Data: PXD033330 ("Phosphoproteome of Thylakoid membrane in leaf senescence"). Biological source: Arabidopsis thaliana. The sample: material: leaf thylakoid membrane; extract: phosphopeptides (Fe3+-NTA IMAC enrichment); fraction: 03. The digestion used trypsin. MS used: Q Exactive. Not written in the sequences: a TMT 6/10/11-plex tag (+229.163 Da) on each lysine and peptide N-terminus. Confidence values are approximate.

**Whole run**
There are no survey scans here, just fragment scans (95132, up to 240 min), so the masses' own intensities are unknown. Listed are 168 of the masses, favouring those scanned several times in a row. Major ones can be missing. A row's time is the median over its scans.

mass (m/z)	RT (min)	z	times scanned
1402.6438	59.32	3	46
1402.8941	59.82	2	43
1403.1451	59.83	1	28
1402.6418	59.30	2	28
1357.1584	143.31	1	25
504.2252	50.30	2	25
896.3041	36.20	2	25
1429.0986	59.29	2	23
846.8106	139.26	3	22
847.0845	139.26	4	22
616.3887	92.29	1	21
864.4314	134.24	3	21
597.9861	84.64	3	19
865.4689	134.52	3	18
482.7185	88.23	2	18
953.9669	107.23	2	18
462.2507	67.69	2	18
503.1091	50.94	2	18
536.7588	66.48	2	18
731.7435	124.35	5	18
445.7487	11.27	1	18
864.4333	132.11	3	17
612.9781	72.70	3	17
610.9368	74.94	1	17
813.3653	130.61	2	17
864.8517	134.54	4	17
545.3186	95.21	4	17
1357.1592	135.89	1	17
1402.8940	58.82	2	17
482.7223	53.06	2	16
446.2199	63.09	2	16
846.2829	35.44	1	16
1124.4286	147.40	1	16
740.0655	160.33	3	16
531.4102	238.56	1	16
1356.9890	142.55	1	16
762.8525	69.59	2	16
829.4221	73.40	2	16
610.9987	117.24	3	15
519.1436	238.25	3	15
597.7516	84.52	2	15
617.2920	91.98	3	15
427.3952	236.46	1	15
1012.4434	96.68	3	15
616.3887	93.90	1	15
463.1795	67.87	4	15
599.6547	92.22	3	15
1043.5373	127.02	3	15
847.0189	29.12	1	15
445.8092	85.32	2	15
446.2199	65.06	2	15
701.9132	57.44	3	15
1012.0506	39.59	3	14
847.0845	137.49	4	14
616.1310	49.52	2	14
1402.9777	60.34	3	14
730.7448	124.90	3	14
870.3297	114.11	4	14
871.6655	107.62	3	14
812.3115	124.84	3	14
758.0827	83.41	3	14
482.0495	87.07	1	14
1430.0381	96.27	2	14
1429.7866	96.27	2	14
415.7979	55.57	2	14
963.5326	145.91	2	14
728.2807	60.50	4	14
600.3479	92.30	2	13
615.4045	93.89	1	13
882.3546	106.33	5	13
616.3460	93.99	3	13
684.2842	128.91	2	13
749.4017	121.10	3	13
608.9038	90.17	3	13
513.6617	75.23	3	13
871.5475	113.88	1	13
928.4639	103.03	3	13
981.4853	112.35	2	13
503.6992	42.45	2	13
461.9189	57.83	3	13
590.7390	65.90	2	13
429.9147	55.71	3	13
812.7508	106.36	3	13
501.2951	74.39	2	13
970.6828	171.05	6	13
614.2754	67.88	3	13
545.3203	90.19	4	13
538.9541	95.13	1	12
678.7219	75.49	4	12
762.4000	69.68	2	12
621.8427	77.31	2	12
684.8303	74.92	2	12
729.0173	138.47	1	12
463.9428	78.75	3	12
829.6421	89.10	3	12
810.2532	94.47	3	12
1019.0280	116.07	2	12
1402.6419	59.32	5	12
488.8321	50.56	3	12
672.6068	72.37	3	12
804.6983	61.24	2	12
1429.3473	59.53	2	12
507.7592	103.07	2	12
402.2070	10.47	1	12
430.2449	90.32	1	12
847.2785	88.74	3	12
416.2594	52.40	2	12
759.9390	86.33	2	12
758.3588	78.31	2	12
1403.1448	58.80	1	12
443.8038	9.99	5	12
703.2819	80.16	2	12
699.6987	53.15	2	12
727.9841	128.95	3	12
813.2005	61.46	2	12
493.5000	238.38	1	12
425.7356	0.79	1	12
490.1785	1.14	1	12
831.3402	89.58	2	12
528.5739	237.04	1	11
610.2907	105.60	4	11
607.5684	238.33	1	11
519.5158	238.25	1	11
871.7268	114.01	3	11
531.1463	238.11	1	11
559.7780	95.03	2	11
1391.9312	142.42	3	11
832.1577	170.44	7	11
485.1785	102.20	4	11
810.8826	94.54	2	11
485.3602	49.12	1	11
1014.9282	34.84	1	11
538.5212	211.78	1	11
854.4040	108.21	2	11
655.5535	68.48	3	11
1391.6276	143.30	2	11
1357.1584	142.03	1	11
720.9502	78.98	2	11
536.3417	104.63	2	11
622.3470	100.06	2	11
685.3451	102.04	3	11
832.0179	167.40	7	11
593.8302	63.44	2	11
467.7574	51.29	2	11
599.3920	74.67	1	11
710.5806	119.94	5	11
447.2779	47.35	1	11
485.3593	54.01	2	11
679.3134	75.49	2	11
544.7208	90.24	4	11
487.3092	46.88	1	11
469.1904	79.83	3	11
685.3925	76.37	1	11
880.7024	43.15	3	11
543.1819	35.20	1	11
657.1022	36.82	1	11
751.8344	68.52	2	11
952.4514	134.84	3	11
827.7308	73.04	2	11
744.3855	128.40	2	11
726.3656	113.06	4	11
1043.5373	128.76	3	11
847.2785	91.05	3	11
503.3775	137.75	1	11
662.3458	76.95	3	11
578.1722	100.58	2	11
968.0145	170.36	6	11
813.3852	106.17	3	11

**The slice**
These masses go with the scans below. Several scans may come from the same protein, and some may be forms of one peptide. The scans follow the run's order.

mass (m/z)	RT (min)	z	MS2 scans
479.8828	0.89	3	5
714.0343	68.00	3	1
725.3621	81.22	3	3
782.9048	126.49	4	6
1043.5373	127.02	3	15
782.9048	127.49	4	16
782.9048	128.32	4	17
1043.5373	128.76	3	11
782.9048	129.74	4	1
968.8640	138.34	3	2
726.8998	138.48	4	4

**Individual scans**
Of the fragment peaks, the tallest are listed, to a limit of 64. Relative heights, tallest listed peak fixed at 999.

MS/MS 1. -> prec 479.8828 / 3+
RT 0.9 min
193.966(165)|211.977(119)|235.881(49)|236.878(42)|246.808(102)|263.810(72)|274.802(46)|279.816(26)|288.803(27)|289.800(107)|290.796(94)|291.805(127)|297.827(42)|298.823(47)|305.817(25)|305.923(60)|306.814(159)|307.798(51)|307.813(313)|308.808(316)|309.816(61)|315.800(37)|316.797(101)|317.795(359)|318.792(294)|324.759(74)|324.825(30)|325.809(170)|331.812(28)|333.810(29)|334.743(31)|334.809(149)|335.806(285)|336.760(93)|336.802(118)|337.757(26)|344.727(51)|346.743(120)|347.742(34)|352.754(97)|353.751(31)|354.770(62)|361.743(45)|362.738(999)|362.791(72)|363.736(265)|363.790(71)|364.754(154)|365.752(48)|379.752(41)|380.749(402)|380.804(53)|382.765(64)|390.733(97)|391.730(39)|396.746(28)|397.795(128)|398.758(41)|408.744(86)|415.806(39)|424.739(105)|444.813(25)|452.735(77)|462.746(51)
Sequences that fit: unidentified

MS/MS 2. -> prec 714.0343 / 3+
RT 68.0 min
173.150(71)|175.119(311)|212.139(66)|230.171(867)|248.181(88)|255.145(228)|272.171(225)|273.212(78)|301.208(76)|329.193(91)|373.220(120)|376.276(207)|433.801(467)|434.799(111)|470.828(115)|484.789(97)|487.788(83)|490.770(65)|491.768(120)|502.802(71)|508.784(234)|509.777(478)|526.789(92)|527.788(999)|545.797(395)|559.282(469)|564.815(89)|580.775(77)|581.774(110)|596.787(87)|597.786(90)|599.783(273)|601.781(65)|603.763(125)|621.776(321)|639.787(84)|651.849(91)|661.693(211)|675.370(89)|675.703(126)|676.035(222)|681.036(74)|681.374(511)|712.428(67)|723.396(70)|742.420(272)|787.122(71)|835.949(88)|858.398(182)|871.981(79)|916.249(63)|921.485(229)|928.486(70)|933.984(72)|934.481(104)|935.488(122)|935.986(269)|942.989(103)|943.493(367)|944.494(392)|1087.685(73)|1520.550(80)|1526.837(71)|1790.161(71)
Sequences that fit:
- AVS(+79.97)RDSKPSDGETPR | 90%
- AVSRDS(+79.97)KPSDGETPR | 5%
Peaks accounted for (best match):
* 230.171 = whole tag
* 681.374 = precursor-H3PO4³⁺
* 559.282 = y5
* 175.119 = y1
* 742.420 = b10-H3PO4²⁺
* 255.145 = y2-NH3
* 272.171 = y2
* 858.398 = y8
* 373.220 = y3
* 651.849 = y10²⁺
* 273.212 = a1
* 301.208 = b1

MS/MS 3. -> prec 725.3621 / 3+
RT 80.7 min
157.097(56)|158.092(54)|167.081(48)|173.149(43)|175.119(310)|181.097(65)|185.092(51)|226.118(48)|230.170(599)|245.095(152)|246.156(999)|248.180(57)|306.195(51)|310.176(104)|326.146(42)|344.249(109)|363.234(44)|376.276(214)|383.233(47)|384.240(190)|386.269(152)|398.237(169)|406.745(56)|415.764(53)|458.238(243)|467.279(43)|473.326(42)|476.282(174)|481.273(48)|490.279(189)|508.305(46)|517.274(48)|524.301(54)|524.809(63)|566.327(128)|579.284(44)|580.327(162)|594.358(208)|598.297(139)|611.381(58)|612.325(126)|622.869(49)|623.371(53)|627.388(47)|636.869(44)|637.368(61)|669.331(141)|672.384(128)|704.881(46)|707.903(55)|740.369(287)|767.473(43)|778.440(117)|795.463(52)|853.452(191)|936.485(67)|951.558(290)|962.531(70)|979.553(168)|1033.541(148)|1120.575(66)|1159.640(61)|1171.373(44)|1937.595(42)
Sequences that fit:
- RPQPSPSPM(+15.99)LAAAS(+79.97)PDAR | 99%
Peaks accounted for:
* 246.156 = y2
* 230.170 = whole tag
* 175.119 = y1
* 951.558 = a7
* 740.369 = y8-H3PO4
* 458.238 = y4
* 594.358 = b3-NH3
* 853.452 = y9-H3PO4
* 490.279 = b7²⁺
* 398.237 = b5²⁺
* 979.553 = b7
* 386.269 = b1
* 245.095 = PM(+15.99) internal
* 669.331 = y7-H3PO4
* 598.297 = y6-H3PO4
* 612.325 = b9²⁺
* 778.440 = b5-NH3
* 962.531 = b7-NH3
* 181.097 = y3²⁺
* 1159.640 = b9-CH4SO
* 611.381 = b3
* 157.097 = PS-CO internal
* 158.092 = y1-NH3
* 795.463 = b5
* 185.092 = PS internal
* 306.195 = b3²⁺
* 167.081 = PS-H2O internal
* 226.118 = PQ internal
* 481.273 = b7-H2O²⁺
* 767.473 = a5

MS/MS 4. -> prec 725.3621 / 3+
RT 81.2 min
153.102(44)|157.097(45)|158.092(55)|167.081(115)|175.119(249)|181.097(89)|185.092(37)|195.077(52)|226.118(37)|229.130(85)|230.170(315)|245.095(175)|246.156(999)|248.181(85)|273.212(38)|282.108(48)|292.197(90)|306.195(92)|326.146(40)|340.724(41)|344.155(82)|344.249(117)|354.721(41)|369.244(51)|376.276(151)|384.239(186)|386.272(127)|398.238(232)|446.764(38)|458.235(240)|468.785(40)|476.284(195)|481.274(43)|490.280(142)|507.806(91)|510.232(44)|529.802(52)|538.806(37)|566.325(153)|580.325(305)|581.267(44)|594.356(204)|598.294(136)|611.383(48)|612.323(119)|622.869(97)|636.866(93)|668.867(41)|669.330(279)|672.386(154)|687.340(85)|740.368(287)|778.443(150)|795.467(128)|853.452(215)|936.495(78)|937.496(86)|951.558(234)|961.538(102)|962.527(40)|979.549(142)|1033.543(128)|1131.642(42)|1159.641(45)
The same precursor as scan 3. The peaks in common include that scan's b5²⁺, b7, b7²⁺, b9²⁺, y1, y2, y3²⁺ and y4.
Sequences that fit:
- RPQPSPSPM(+15.99)LAAAS(+79.97)PDAR | 99%
Peaks accounted for:
* 246.156 = y2
* 230.170 = whole tag
* 740.368 = y8-H3PO4
* 669.330 = y7-H3PO4
* 175.119 = y1
* 458.235 = y4
* 951.558 = a7
* 398.238 = b5²⁺
* 853.452 = y9-H3PO4
* 594.356 = b3-NH3
* 245.095 = PM(+15.99) internal
* 778.443 = b5-NH3
* 979.549 = b7
* 490.280 = b7²⁺
* 598.294 = y6-H3PO4
* 795.467 = b5
* 386.272 = b1
* 612.323 = b9²⁺
* 167.081 = PS-H2O internal
* 961.538 = b7-H2O
* 306.195 = b3²⁺
* 181.097 = y3²⁺
* 229.130 = y2-NH3
* 344.155 = y3-NH3
* 158.092 = y1-NH3
* 529.802 = b8-H2O²⁺
* 611.383 = b3
* 1159.641 = b9-CH4SO
* 157.097 = PS-CO internal
* 481.274 = b7-H2O²⁺
* 668.867 = b10²⁺
* 354.721 = b4²⁺
* 962.527 = b7-NH3
* 446.764 = b6²⁺
* 185.092 = PS internal
* 538.806 = b8²⁺
* 226.118 = PQ internal

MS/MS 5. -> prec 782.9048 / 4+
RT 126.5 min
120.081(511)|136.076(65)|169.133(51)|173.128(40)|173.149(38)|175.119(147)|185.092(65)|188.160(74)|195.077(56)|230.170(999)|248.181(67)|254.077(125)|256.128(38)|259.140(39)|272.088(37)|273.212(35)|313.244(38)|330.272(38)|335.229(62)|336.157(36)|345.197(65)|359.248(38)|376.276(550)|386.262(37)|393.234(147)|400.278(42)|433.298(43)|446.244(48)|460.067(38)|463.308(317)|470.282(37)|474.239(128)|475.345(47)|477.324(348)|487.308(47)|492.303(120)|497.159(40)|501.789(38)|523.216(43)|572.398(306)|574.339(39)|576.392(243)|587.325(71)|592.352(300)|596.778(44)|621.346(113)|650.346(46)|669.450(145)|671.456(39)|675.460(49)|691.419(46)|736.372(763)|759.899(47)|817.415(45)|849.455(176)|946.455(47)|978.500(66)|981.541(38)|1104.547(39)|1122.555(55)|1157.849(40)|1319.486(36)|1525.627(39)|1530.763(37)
Sequences that fit:
- DELTEEES(+79.97)LSGKDYLDPPPVK | 45%
- DELTEEESLS(+79.97)GKDYLDPPPVK | 25%
- DELTEEESLSGKDY(+79.97)LDPPPVK | 20%
Peaks accounted for (best match):
* 230.170 = whole tag
* 376.276 = y1
* 572.398 = y3
* 669.450 = y4
* 474.239 = b2
* 587.325 = b3
* 345.197 = b1
* 136.076 = Imm-Y
* 335.229 = y4²⁺
* 446.244 = a2
* 946.455 = b6
* 475.345 = y2
* 817.415 = b5
* 359.248 = y1-NH3

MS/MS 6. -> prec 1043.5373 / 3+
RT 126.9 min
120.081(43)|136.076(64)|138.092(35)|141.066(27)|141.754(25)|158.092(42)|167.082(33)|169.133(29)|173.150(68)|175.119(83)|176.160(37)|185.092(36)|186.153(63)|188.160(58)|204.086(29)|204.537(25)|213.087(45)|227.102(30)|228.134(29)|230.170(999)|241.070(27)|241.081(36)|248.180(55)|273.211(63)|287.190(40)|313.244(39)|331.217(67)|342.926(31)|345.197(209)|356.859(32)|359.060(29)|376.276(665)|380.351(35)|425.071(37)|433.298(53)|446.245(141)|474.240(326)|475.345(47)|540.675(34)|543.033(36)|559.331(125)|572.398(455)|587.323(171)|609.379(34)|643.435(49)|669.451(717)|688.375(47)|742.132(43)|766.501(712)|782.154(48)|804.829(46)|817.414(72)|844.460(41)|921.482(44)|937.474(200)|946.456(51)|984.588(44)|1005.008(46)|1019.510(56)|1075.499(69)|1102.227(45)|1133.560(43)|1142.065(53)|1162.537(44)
Sequences that fit:
- DELTEEESLS(+79.97)GKDYLDPPPVK | 70%
- DELTEEESLSGKDY(+79.97)LDPPPVK | 15%
- DELTEEES(+79.97)LSGKDYLDPPPVK | 10%
Peaks accounted for (best match):
* 230.170 = whole tag
* 669.451 = y4
* 766.501 = y5
* 376.276 = y1
* 572.398 = y3
* 474.240 = b2
* 345.197 = b1
* 937.474 = b13-H3PO4²⁺
* 587.323 = b3
* 446.245 = a2
* 559.331 = a3
* 817.414 = b5
* 1075.499 = b7
* 136.076 = Imm-Y
* 946.456 = b6
* 475.345 = y2
* 688.375 = b4
* 213.087 = DP internal
* 1162.537 = b8
* 185.092 = DP-CO internal

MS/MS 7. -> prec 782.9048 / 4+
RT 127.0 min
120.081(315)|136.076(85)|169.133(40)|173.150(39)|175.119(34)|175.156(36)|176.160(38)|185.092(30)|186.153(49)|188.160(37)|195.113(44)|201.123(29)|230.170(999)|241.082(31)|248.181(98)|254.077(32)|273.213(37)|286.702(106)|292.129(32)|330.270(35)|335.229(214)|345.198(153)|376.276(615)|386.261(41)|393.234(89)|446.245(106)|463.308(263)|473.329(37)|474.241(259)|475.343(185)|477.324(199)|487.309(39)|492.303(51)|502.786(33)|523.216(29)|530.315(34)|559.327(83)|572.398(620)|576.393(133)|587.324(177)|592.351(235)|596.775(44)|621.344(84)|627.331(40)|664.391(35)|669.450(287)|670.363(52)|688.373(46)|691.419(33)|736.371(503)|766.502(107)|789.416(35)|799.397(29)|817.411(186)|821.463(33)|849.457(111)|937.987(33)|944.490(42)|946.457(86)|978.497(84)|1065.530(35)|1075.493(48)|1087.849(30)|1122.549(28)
Sequences that fit:
- DELTEEES(+79.97)LSGKDYLDPPPVK | 40%
- DELTEEESLS(+79.97)GKDYLDPPPVK | 30%
- DELTEEESLSGKDY(+79.97)LDPPPVK | 25%
Peaks accounted for (best match):
* 230.170 = whole tag
* 572.398 = y3
* 376.276 = y1
* 669.450 = y4
* 474.241 = b2
* 335.229 = y4²⁺
* 817.411 = b5
* 475.343 = y2
* 587.324 = b3
* 345.198 = b1
* 766.502 = y5
* 286.702 = y3²⁺
* 446.245 = a2
* 946.457 = b6
* 136.076 = Imm-Y
* 559.327 = a3
* 670.363 = b4-H2O
* 1075.493 = b7
* 688.373 = b4
* 195.113 = PP internal
* 789.416 = a5
* 530.315 = GKD internal
* 799.397 = b5-H2O
* 201.123 = LS internal

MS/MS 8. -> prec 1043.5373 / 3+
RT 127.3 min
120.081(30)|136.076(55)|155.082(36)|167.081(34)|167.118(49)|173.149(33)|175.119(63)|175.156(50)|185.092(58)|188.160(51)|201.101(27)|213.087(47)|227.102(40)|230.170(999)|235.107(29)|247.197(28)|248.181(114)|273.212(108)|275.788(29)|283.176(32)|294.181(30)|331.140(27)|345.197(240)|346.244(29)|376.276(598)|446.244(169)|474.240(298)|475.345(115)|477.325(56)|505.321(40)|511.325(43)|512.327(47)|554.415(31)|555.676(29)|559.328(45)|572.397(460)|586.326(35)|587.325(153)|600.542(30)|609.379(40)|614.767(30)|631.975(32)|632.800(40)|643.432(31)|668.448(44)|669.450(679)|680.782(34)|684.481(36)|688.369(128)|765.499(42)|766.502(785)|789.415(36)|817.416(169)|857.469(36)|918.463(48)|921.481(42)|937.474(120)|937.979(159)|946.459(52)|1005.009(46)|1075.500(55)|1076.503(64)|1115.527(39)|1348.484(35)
Sequences that fit:
- DELTEEES(+79.97)LSGKDYLDPPPVK | 65%
- DELTEEESLS(+79.97)GKDYLDPPPVK | 25%
- DELTEEESLSGKDY(+79.97)LDPPPVK | 5%
Peaks accounted for (best match):
* 230.170 = whole tag
* 766.502 = y5
* 669.450 = y4
* 376.276 = y1
* 572.397 = y3
* 474.240 = b2
* 345.197 = b1
* 446.244 = a2
* 817.416 = b5
* 937.979 = b13-H3PO4²⁺ 13C
* 587.325 = b3
* 688.369 = b4
* 937.474 = b13-H3PO4²⁺
* 475.345 = y2
* 1076.503 = b7 13C
* 185.092 = DP-CO internal
* 136.076 = Imm-Y
* 1075.500 = b7
* 946.459 = b6
* 918.463 = a6
* 213.087 = DP internal
* 559.328 = a3
* 1115.527 = b15-H2O²⁺
* 789.415 = a5
* 294.181 = PPV internal

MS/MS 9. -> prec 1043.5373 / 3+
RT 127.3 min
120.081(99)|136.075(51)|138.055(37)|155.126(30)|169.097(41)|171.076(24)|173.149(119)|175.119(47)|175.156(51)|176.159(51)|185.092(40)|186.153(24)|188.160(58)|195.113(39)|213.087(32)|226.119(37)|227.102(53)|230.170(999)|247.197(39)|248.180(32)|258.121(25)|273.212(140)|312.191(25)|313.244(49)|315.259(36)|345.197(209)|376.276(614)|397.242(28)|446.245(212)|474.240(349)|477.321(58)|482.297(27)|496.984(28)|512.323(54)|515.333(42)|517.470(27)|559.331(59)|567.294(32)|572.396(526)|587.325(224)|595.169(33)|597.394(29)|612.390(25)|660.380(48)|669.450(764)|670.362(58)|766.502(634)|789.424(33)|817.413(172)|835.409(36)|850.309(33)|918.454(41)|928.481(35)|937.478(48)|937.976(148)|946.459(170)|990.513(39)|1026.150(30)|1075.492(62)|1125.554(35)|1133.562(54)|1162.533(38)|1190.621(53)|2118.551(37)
Sequences that fit:
- DELTEEESLS(+79.97)GKDYLDPPPVK | 65%
- DELTEEESLSGKDY(+79.97)LDPPPVK | 25%
- DELTEEES(+79.97)LSGKDYLDPPPVK | 5%
Peaks accounted for (best match):
* 230.170 = whole tag
* 669.450 = y4
* 766.502 = y5
* 376.276 = y1
* 572.396 = y3
* 474.240 = b2
* 587.325 = b3
* 446.245 = a2
* 345.197 = b1
* 817.413 = b5
* 946.459 = b6
* 1075.492 = b7
* 559.331 = a3
* 670.362 = b4-H2O
* 136.075 = Imm-Y
* 937.478 = b13-H3PO4²⁺
* 185.092 = DP-CO internal
* 195.113 = PP internal
* 1162.533 = b8
* 789.424 = a5
* 213.087 = DP internal

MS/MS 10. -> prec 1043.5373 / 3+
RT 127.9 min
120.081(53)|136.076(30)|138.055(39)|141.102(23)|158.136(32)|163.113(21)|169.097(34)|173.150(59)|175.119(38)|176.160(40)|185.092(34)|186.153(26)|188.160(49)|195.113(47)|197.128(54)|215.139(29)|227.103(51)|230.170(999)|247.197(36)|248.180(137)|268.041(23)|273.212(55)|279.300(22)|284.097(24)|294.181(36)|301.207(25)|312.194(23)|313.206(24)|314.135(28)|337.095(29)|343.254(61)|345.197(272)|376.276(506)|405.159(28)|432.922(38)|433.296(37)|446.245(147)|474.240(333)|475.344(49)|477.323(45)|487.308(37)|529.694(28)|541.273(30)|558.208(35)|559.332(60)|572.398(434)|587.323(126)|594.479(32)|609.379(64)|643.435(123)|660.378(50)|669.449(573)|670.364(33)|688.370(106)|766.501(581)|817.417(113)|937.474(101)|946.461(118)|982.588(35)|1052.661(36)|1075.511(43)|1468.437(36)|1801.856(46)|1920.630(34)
Sequences that fit:
- DELTEEES(+79.97)LSGKDYLDPPPVK | 60%
- DELTEEESLS(+79.97)GKDYLDPPPVK | 25%
- DELTEEESLSGKDY(+79.97)LDPPPVK | 10%
Peaks accounted for (best match):
* 230.170 = whole tag
* 766.501 = y5
* 669.449 = y4
* 376.276 = y1
* 572.398 = y3
* 474.240 = b2
* 345.197 = b1
* 446.245 = a2
* 587.323 = b3
* 946.461 = b6
* 817.417 = b5
* 688.370 = b4
* 937.474 = b13-H3PO4²⁺
* 559.332 = a3
* 197.128 = PV internal
* 660.378 = a4
* 475.344 = y2
* 195.113 = PP internal
* 294.181 = PPV internal
* 670.364 = b4-H2O
* 136.076 = Imm-Y
* 215.139 = LT internal

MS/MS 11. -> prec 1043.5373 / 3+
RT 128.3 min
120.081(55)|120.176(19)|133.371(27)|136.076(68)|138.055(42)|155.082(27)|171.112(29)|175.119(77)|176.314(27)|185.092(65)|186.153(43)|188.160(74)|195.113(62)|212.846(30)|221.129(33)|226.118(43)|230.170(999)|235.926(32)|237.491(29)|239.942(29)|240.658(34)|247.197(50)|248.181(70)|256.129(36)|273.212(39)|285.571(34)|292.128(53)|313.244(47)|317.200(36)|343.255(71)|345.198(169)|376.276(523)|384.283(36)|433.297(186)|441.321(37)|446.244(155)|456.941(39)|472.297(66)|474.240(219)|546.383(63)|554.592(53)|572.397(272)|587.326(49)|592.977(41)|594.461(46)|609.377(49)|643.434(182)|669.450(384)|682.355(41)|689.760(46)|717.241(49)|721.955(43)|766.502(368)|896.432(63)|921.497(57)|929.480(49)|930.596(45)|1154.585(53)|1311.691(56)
Sequences that fit:
- DELT(+79.97)EEESLSGKDYLDPPPVK | 30%
- DELTEEES(+79.97)LSGKDYLDPPPVK | 25%
- DELTEEESLSGKDY(+79.97)LDPPPVK | 25%
- DELTEEESLS(+79.97)GKDYLDPPPVK | 10%
Peaks accounted for (best match):
* 230.170 = whole tag
* 376.276 = y1
* 669.450 = y4
* 766.502 = y5
* 572.397 = y3
* 474.240 = b2
* 345.198 = b1
* 446.244 = a2
* 136.076 = Imm-Y
* 587.326 = b3
* 317.200 = a1

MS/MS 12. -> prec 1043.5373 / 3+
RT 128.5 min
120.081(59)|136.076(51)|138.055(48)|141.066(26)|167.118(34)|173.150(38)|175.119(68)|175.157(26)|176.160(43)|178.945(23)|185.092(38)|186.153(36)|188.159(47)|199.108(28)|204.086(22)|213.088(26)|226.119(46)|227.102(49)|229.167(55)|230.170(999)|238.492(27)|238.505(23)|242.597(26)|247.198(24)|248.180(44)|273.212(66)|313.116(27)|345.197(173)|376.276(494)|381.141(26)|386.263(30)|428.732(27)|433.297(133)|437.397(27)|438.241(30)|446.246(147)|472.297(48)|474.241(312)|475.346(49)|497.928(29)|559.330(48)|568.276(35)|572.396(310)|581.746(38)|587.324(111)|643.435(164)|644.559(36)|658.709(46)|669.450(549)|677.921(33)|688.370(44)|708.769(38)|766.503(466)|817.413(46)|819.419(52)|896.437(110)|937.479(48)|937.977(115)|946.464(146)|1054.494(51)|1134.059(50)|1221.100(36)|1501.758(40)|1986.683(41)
Sequences that fit:
- DELTEEES(+79.97)LSGKDYLDPPPVK | 65%
- DELTEEESLS(+79.97)GKDYLDPPPVK | 20%
- DELTEEESLSGKDY(+79.97)LDPPPVK | 10%
Peaks accounted for (best match):
* 230.170 = whole tag
* 669.450 = y4
* 376.276 = y1
* 766.503 = y5
* 474.241 = b2
* 572.396 = y3
* 345.197 = b1
* 446.246 = a2
* 946.464 = b6
* 587.324 = b3
* 136.076 = Imm-Y
* 475.346 = y2
* 937.479 = b13-H3PO4²⁺
* 559.330 = a3
* 817.413 = b5
* 688.370 = b4
* 185.092 = DP-CO internal
* 213.088 = DP internal

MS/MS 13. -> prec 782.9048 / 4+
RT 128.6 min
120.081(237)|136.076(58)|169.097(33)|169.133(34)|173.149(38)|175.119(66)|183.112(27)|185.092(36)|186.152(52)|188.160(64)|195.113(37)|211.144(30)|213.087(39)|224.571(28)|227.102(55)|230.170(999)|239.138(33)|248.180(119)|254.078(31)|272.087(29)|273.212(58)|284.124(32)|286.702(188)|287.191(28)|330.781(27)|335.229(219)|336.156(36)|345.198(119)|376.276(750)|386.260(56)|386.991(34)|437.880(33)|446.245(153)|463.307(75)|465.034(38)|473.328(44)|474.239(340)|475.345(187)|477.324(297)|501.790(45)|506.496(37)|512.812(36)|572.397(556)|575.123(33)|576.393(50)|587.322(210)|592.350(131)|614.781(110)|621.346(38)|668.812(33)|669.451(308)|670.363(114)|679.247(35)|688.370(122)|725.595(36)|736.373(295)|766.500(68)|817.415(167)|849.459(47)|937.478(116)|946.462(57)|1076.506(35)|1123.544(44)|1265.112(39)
Sequences that fit:
- DELTEEES(+79.97)LSGKDYLDPPPVK | 60%
- DELTEEESLS(+79.97)GKDYLDPPPVK | 35%
Peaks accounted for (best match):
* 230.170 = whole tag
* 376.276 = y1
* 572.397 = y3
* 474.239 = b2
* 669.451 = y4
* 335.229 = y4²⁺
* 587.322 = b3
* 286.702 = y3²⁺
* 475.345 = y2
* 817.415 = b5
* 446.245 = a2
* 688.370 = b4
* 345.198 = b1
* 937.478 = b13-H3PO4²⁺
* 670.363 = b4-H2O
* 766.500 = y5
* 136.076 = Imm-Y
* 946.462 = b6
* 213.087 = DP internal
* 195.113 = PP internal
* 185.092 = DP-CO internal

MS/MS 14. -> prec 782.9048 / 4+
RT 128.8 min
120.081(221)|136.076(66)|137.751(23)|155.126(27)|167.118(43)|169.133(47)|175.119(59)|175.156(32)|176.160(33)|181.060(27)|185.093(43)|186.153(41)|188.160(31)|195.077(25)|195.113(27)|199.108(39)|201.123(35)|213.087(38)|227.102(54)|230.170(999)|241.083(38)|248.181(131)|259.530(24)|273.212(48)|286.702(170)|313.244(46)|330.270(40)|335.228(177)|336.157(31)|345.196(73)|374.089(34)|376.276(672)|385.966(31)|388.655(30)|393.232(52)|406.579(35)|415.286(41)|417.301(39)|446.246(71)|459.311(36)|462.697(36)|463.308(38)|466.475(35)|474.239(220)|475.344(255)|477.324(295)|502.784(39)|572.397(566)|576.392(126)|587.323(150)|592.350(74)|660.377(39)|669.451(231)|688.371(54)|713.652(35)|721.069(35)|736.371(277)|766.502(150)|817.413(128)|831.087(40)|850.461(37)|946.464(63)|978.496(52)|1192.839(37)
Sequences that fit:
- DELTEEES(+79.97)LSGKDYLDPPPVK | 50%
- DELTEEESLS(+79.97)GKDYLDPPPVK | 30%
- DELTEEESLSGKDY(+79.97)LDPPPVK | 15%
Peaks accounted for (best match):
* 230.170 = whole tag
* 376.276 = y1
* 572.397 = y3
* 475.344 = y2
* 669.451 = y4
* 474.239 = b2
* 335.228 = y4²⁺
* 286.702 = y3²⁺
* 587.323 = b3
* 766.502 = y5
* 817.413 = b5
* 345.196 = b1
* 446.246 = a2
* 136.076 = Imm-Y
* 946.464 = b6
* 688.371 = b4
* 167.118 = PP-CO internal
* 185.093 = DP-CO internal
* 415.286 = GK internal
* 660.377 = a4
* 213.087 = DP internal
* 201.123 = LS internal
* 195.113 = PP internal

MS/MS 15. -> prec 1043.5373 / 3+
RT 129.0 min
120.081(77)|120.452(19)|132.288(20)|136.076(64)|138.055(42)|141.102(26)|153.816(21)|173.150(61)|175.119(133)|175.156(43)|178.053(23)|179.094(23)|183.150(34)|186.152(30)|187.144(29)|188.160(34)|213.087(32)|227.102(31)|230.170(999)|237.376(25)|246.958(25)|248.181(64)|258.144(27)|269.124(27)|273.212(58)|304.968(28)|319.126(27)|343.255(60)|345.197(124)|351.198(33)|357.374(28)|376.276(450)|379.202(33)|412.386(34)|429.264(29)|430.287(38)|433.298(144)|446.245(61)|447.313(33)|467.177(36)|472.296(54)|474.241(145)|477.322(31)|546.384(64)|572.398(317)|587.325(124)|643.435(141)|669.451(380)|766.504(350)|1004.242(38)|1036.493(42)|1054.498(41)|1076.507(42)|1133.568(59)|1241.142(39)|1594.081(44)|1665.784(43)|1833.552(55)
Sequences that fit:
- DELTEEES(+79.97)LSGKDYLDPPPVK | 30%
- DELTEEESLSGKDY(+79.97)LDPPPVK | 30%
- DELT(+79.97)EEESLSGKDYLDPPPVK | 20%
- DELTEEESLS(+79.97)GKDYLDPPPVK | 10%
Peaks accounted for (best match):
* 230.170 = whole tag
* 376.276 = y1
* 669.451 = y4
* 766.504 = y5
* 572.398 = y3
* 474.241 = b2
* 587.325 = b3
* 345.197 = b1
* 136.076 = Imm-Y
* 446.245 = a2
* 258.144 = LSG internal

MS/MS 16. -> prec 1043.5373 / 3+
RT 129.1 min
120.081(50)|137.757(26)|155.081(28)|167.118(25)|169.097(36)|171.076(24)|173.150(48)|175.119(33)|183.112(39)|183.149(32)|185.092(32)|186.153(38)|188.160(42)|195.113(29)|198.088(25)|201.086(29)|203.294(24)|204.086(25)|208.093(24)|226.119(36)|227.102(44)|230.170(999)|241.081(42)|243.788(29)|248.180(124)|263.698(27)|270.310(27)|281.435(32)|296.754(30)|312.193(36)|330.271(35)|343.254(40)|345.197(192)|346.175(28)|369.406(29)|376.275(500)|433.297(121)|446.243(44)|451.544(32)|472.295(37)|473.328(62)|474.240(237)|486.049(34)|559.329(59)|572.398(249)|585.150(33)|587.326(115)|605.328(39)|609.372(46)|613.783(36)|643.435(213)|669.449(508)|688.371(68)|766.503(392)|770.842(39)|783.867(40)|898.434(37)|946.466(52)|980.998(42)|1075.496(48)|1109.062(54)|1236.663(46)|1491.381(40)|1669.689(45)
Sequences that fit:
- DELTEEESLSGKDY(+79.97)LDPPPVK | 60%
- DELTEEES(+79.97)LSGKDYLDPPPVK | 25%
- DELTEEESLS(+79.97)GKDYLDPPPVK | 10%
Peaks accounted for (best match):
* 230.170 = whole tag
* 669.449 = y4
* 376.275 = y1
* 766.503 = y5
* 572.398 = y3
* 474.240 = b2
* 345.197 = b1
* 587.326 = b3
* 688.371 = b4
* 559.329 = a3
* 946.466 = b6
* 1075.496 = b7
* 446.243 = a2
* 195.113 = PP internal
* 167.118 = PP-CO internal

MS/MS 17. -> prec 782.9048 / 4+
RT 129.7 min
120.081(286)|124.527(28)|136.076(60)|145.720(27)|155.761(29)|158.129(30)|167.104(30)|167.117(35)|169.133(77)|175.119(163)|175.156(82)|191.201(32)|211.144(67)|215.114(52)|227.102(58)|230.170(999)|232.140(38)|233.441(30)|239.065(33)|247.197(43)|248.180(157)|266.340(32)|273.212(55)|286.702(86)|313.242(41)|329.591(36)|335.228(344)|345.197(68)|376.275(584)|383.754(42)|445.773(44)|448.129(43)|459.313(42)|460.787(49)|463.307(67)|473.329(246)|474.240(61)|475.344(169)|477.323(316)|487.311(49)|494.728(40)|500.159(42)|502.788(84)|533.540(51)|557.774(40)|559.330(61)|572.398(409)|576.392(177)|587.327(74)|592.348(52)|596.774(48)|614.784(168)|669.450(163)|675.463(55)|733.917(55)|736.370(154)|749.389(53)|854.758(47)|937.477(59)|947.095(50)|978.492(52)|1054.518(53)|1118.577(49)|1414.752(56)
Sequences that fit:
- DELTEEES(+79.97)LSGKDYLDPPPVK | 35%
- DELT(+79.97)EEESLSGKDYLDPPPVK | 30%
- DELTEEESLS(+79.97)GKDYLDPPPVK | 20%
- anything else | 15%
Peaks accounted for (best match):
* 230.170 = whole tag
* 376.275 = y1
* 572.398 = y3
* 335.228 = y4²⁺
* 475.344 = y2
* 669.450 = y4
* 286.702 = y3²⁺
* 587.327 = b3
* 345.197 = b1
* 559.330 = a3
* 474.240 = b2
* 136.076 = Imm-Y
* 937.477 = b13-H3PO4²⁺
* 383.754 = y5²⁺

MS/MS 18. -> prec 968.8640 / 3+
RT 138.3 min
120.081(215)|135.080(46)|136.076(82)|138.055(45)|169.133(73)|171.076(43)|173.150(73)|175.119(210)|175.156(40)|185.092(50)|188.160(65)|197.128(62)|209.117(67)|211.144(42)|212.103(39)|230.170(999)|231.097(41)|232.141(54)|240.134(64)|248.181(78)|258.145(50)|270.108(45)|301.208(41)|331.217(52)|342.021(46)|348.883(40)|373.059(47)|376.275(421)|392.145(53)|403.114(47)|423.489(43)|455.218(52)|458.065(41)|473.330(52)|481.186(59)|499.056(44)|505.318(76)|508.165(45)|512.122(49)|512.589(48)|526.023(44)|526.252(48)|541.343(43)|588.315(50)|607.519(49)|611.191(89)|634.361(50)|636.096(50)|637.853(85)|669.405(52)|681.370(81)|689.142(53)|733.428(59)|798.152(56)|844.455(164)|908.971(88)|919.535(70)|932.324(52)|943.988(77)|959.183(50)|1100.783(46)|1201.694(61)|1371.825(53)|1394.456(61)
Sequences that fit:
- TEQAKEESPVEEAVSVVEEK | 99%
Peaks accounted for:
* 230.170 = whole tag
* 376.275 = y1
* 637.853 = b7²⁺
* 681.370 = b8²⁺
* 943.988 = b13²⁺
* 505.318 = y2
* 919.535 = y6
* 733.428 = y4
* 331.217 = b1
* 634.361 = y3
* 588.315 = b3

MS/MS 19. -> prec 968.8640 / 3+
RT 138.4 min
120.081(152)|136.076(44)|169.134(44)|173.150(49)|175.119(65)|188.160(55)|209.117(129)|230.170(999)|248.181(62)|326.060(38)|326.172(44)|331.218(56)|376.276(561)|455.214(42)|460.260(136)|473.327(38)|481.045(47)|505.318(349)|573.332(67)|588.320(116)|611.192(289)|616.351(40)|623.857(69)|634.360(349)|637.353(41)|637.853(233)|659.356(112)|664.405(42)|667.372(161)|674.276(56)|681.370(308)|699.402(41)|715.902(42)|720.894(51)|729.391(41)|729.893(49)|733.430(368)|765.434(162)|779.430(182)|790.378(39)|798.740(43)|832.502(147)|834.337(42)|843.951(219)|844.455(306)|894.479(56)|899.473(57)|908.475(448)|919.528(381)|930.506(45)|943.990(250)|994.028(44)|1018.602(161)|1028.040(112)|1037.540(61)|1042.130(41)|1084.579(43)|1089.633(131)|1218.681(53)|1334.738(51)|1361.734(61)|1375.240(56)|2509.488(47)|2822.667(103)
The same precursor as scan 18 and at about the same time. The peaks in common include that scan's b7²⁺, b8²⁺, b13²⁺, y1, y2, y3, y4 and y6.
Sequences that fit:
- TEQAKEESPVEEAVSVVEEK | 99%
Peaks accounted for:
* 230.170 = whole tag
* 376.276 = y1
* 908.475 = b12²⁺
* 919.528 = y6
* 733.430 = y4
* 505.318 = y2
* 634.360 = y3
* 681.370 = b8²⁺
* 844.455 = b11²⁺ 13C
* 943.990 = b13²⁺
* 637.853 = b7²⁺
* 843.951 = b11²⁺
* 779.430 = b10²⁺
* 1018.602 = y7
* 832.502 = y5
* 460.260 = b2
* 1089.633 = y8
* 588.320 = b3
* 659.356 = b4
* 1028.040 = b15-H2O²⁺
* 573.332 = b6²⁺
* 1361.734 = b8
* 899.473 = b12-H2O²⁺
* 331.218 = b1
* 1218.681 = y9
* 720.894 = b9-H2O²⁺
* 729.893 = b9²⁺
* 326.172 = PVE internal
* 455.214 = PVEE internal
* 616.351 = y3-H2O

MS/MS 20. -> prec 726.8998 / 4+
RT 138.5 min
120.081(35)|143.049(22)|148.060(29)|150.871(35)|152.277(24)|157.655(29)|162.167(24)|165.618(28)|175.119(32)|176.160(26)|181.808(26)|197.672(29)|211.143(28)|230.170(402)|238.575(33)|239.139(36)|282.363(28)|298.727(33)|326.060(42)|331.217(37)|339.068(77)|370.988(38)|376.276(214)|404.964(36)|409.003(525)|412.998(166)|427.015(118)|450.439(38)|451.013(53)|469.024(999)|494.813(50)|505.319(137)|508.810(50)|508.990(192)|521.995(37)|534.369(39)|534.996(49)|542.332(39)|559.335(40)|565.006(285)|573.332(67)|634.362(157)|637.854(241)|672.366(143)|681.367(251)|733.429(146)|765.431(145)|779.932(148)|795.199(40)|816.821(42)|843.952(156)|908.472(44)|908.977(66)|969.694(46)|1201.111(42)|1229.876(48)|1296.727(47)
The same neutral mass as scan 18, in a different charge state and at about the same time. Recurring here: that scan's b1, b7²⁺, b8²⁺, y1, y2, y3 and y4.
Sequences that fit:
- TEQAKEESPVEEAVSVVEEK | 99%
Peaks accounted for:
* 230.170 = whole tag
* 681.367 = b8²⁺
* 637.854 = b7²⁺
* 376.276 = y1
* 634.362 = y3
* 843.952 = b11²⁺
* 733.429 = y4
* 672.366 = b8-H2O²⁺
* 505.319 = y2
* 573.332 = b6²⁺
* 908.977 = b12²⁺ 13C
* 508.810 = b5²⁺
* 908.472 = b12²⁺
* 331.217 = b1

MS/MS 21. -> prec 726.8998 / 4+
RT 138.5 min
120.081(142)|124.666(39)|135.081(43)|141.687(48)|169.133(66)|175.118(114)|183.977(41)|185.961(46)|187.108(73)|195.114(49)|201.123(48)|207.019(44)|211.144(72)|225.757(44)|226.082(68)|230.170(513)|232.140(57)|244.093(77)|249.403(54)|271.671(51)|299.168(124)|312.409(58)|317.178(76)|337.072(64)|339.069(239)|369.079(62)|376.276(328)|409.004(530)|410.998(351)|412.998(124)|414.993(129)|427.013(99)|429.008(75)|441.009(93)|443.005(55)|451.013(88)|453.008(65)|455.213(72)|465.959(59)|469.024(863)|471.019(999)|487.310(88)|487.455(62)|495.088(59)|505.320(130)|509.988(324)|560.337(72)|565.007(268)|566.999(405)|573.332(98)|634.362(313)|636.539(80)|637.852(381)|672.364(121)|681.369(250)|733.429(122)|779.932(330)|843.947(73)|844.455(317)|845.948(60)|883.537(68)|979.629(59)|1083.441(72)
Same precursor as scan 20 and at about the same time. Recurring here: that scan's b6²⁺, b7²⁺, b8²⁺, b11²⁺, y1, y2, y3 and y4.
Sequences that fit:
- TEQAKEESPVEEAVSVVEEK | 90%
Peaks accounted for:
* 230.170 = whole tag
* 637.852 = b7²⁺
* 376.276 = y1
* 634.362 = y3
* 681.369 = b8²⁺
* 505.320 = y2
* 733.429 = y4
* 672.364 = b8-H2O²⁺
* 573.332 = b6²⁺
* 487.310 = y2-H2O
* 843.947 = b11²⁺

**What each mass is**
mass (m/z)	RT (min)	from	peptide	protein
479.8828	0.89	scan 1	unassigned	-
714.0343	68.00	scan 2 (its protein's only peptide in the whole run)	AVS(+79.97)RDSKPSDGETPR (site uncertain)	CRWN3 (rests on one peptide)
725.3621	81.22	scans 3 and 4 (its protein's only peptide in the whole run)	RPQPSPSPM(+15.99)LAAAS(+79.97)PDAR	CUV (rests on one peptide)
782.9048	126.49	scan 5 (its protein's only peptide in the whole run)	DELTEEES(+79.97)LSGKDYLDPPPVK (site uncertain)	PIP2-6 (rests on one peptide)
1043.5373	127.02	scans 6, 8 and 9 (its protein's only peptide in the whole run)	DELTEEESLS(+79.97)GKDYLDPPPVK (site uncertain)	PIP2-6 (rests on one peptide)
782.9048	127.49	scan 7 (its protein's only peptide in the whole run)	DELTEEES(+79.97)LSGKDYLDPPPVK (site uncertain)	PIP2-6 (rests on one peptide)
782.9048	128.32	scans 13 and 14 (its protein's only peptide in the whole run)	DELTEEES(+79.97)LSGKDYLDPPPVK (site uncertain)	PIP2-6 (rests on one peptide)
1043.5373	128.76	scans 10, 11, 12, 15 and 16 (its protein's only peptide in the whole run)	DELTEEES(+79.97)LSGKDYLDPPPVK (site uncertain)	PIP2-6 (rests on one peptide)
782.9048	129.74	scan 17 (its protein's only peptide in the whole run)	DELTEEES(+79.97)LSGKDYLDPPPVK (site uncertain)	PIP2-6 (rests on one peptide)
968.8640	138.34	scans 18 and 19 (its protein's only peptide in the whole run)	TEQAKEESPVEEAVSVVEEK	COX6B-1 (rests on one peptide)
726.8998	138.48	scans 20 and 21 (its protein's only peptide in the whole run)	TEQAKEESPVEEAVSVVEEK	COX6B-1 (rests on one peptide)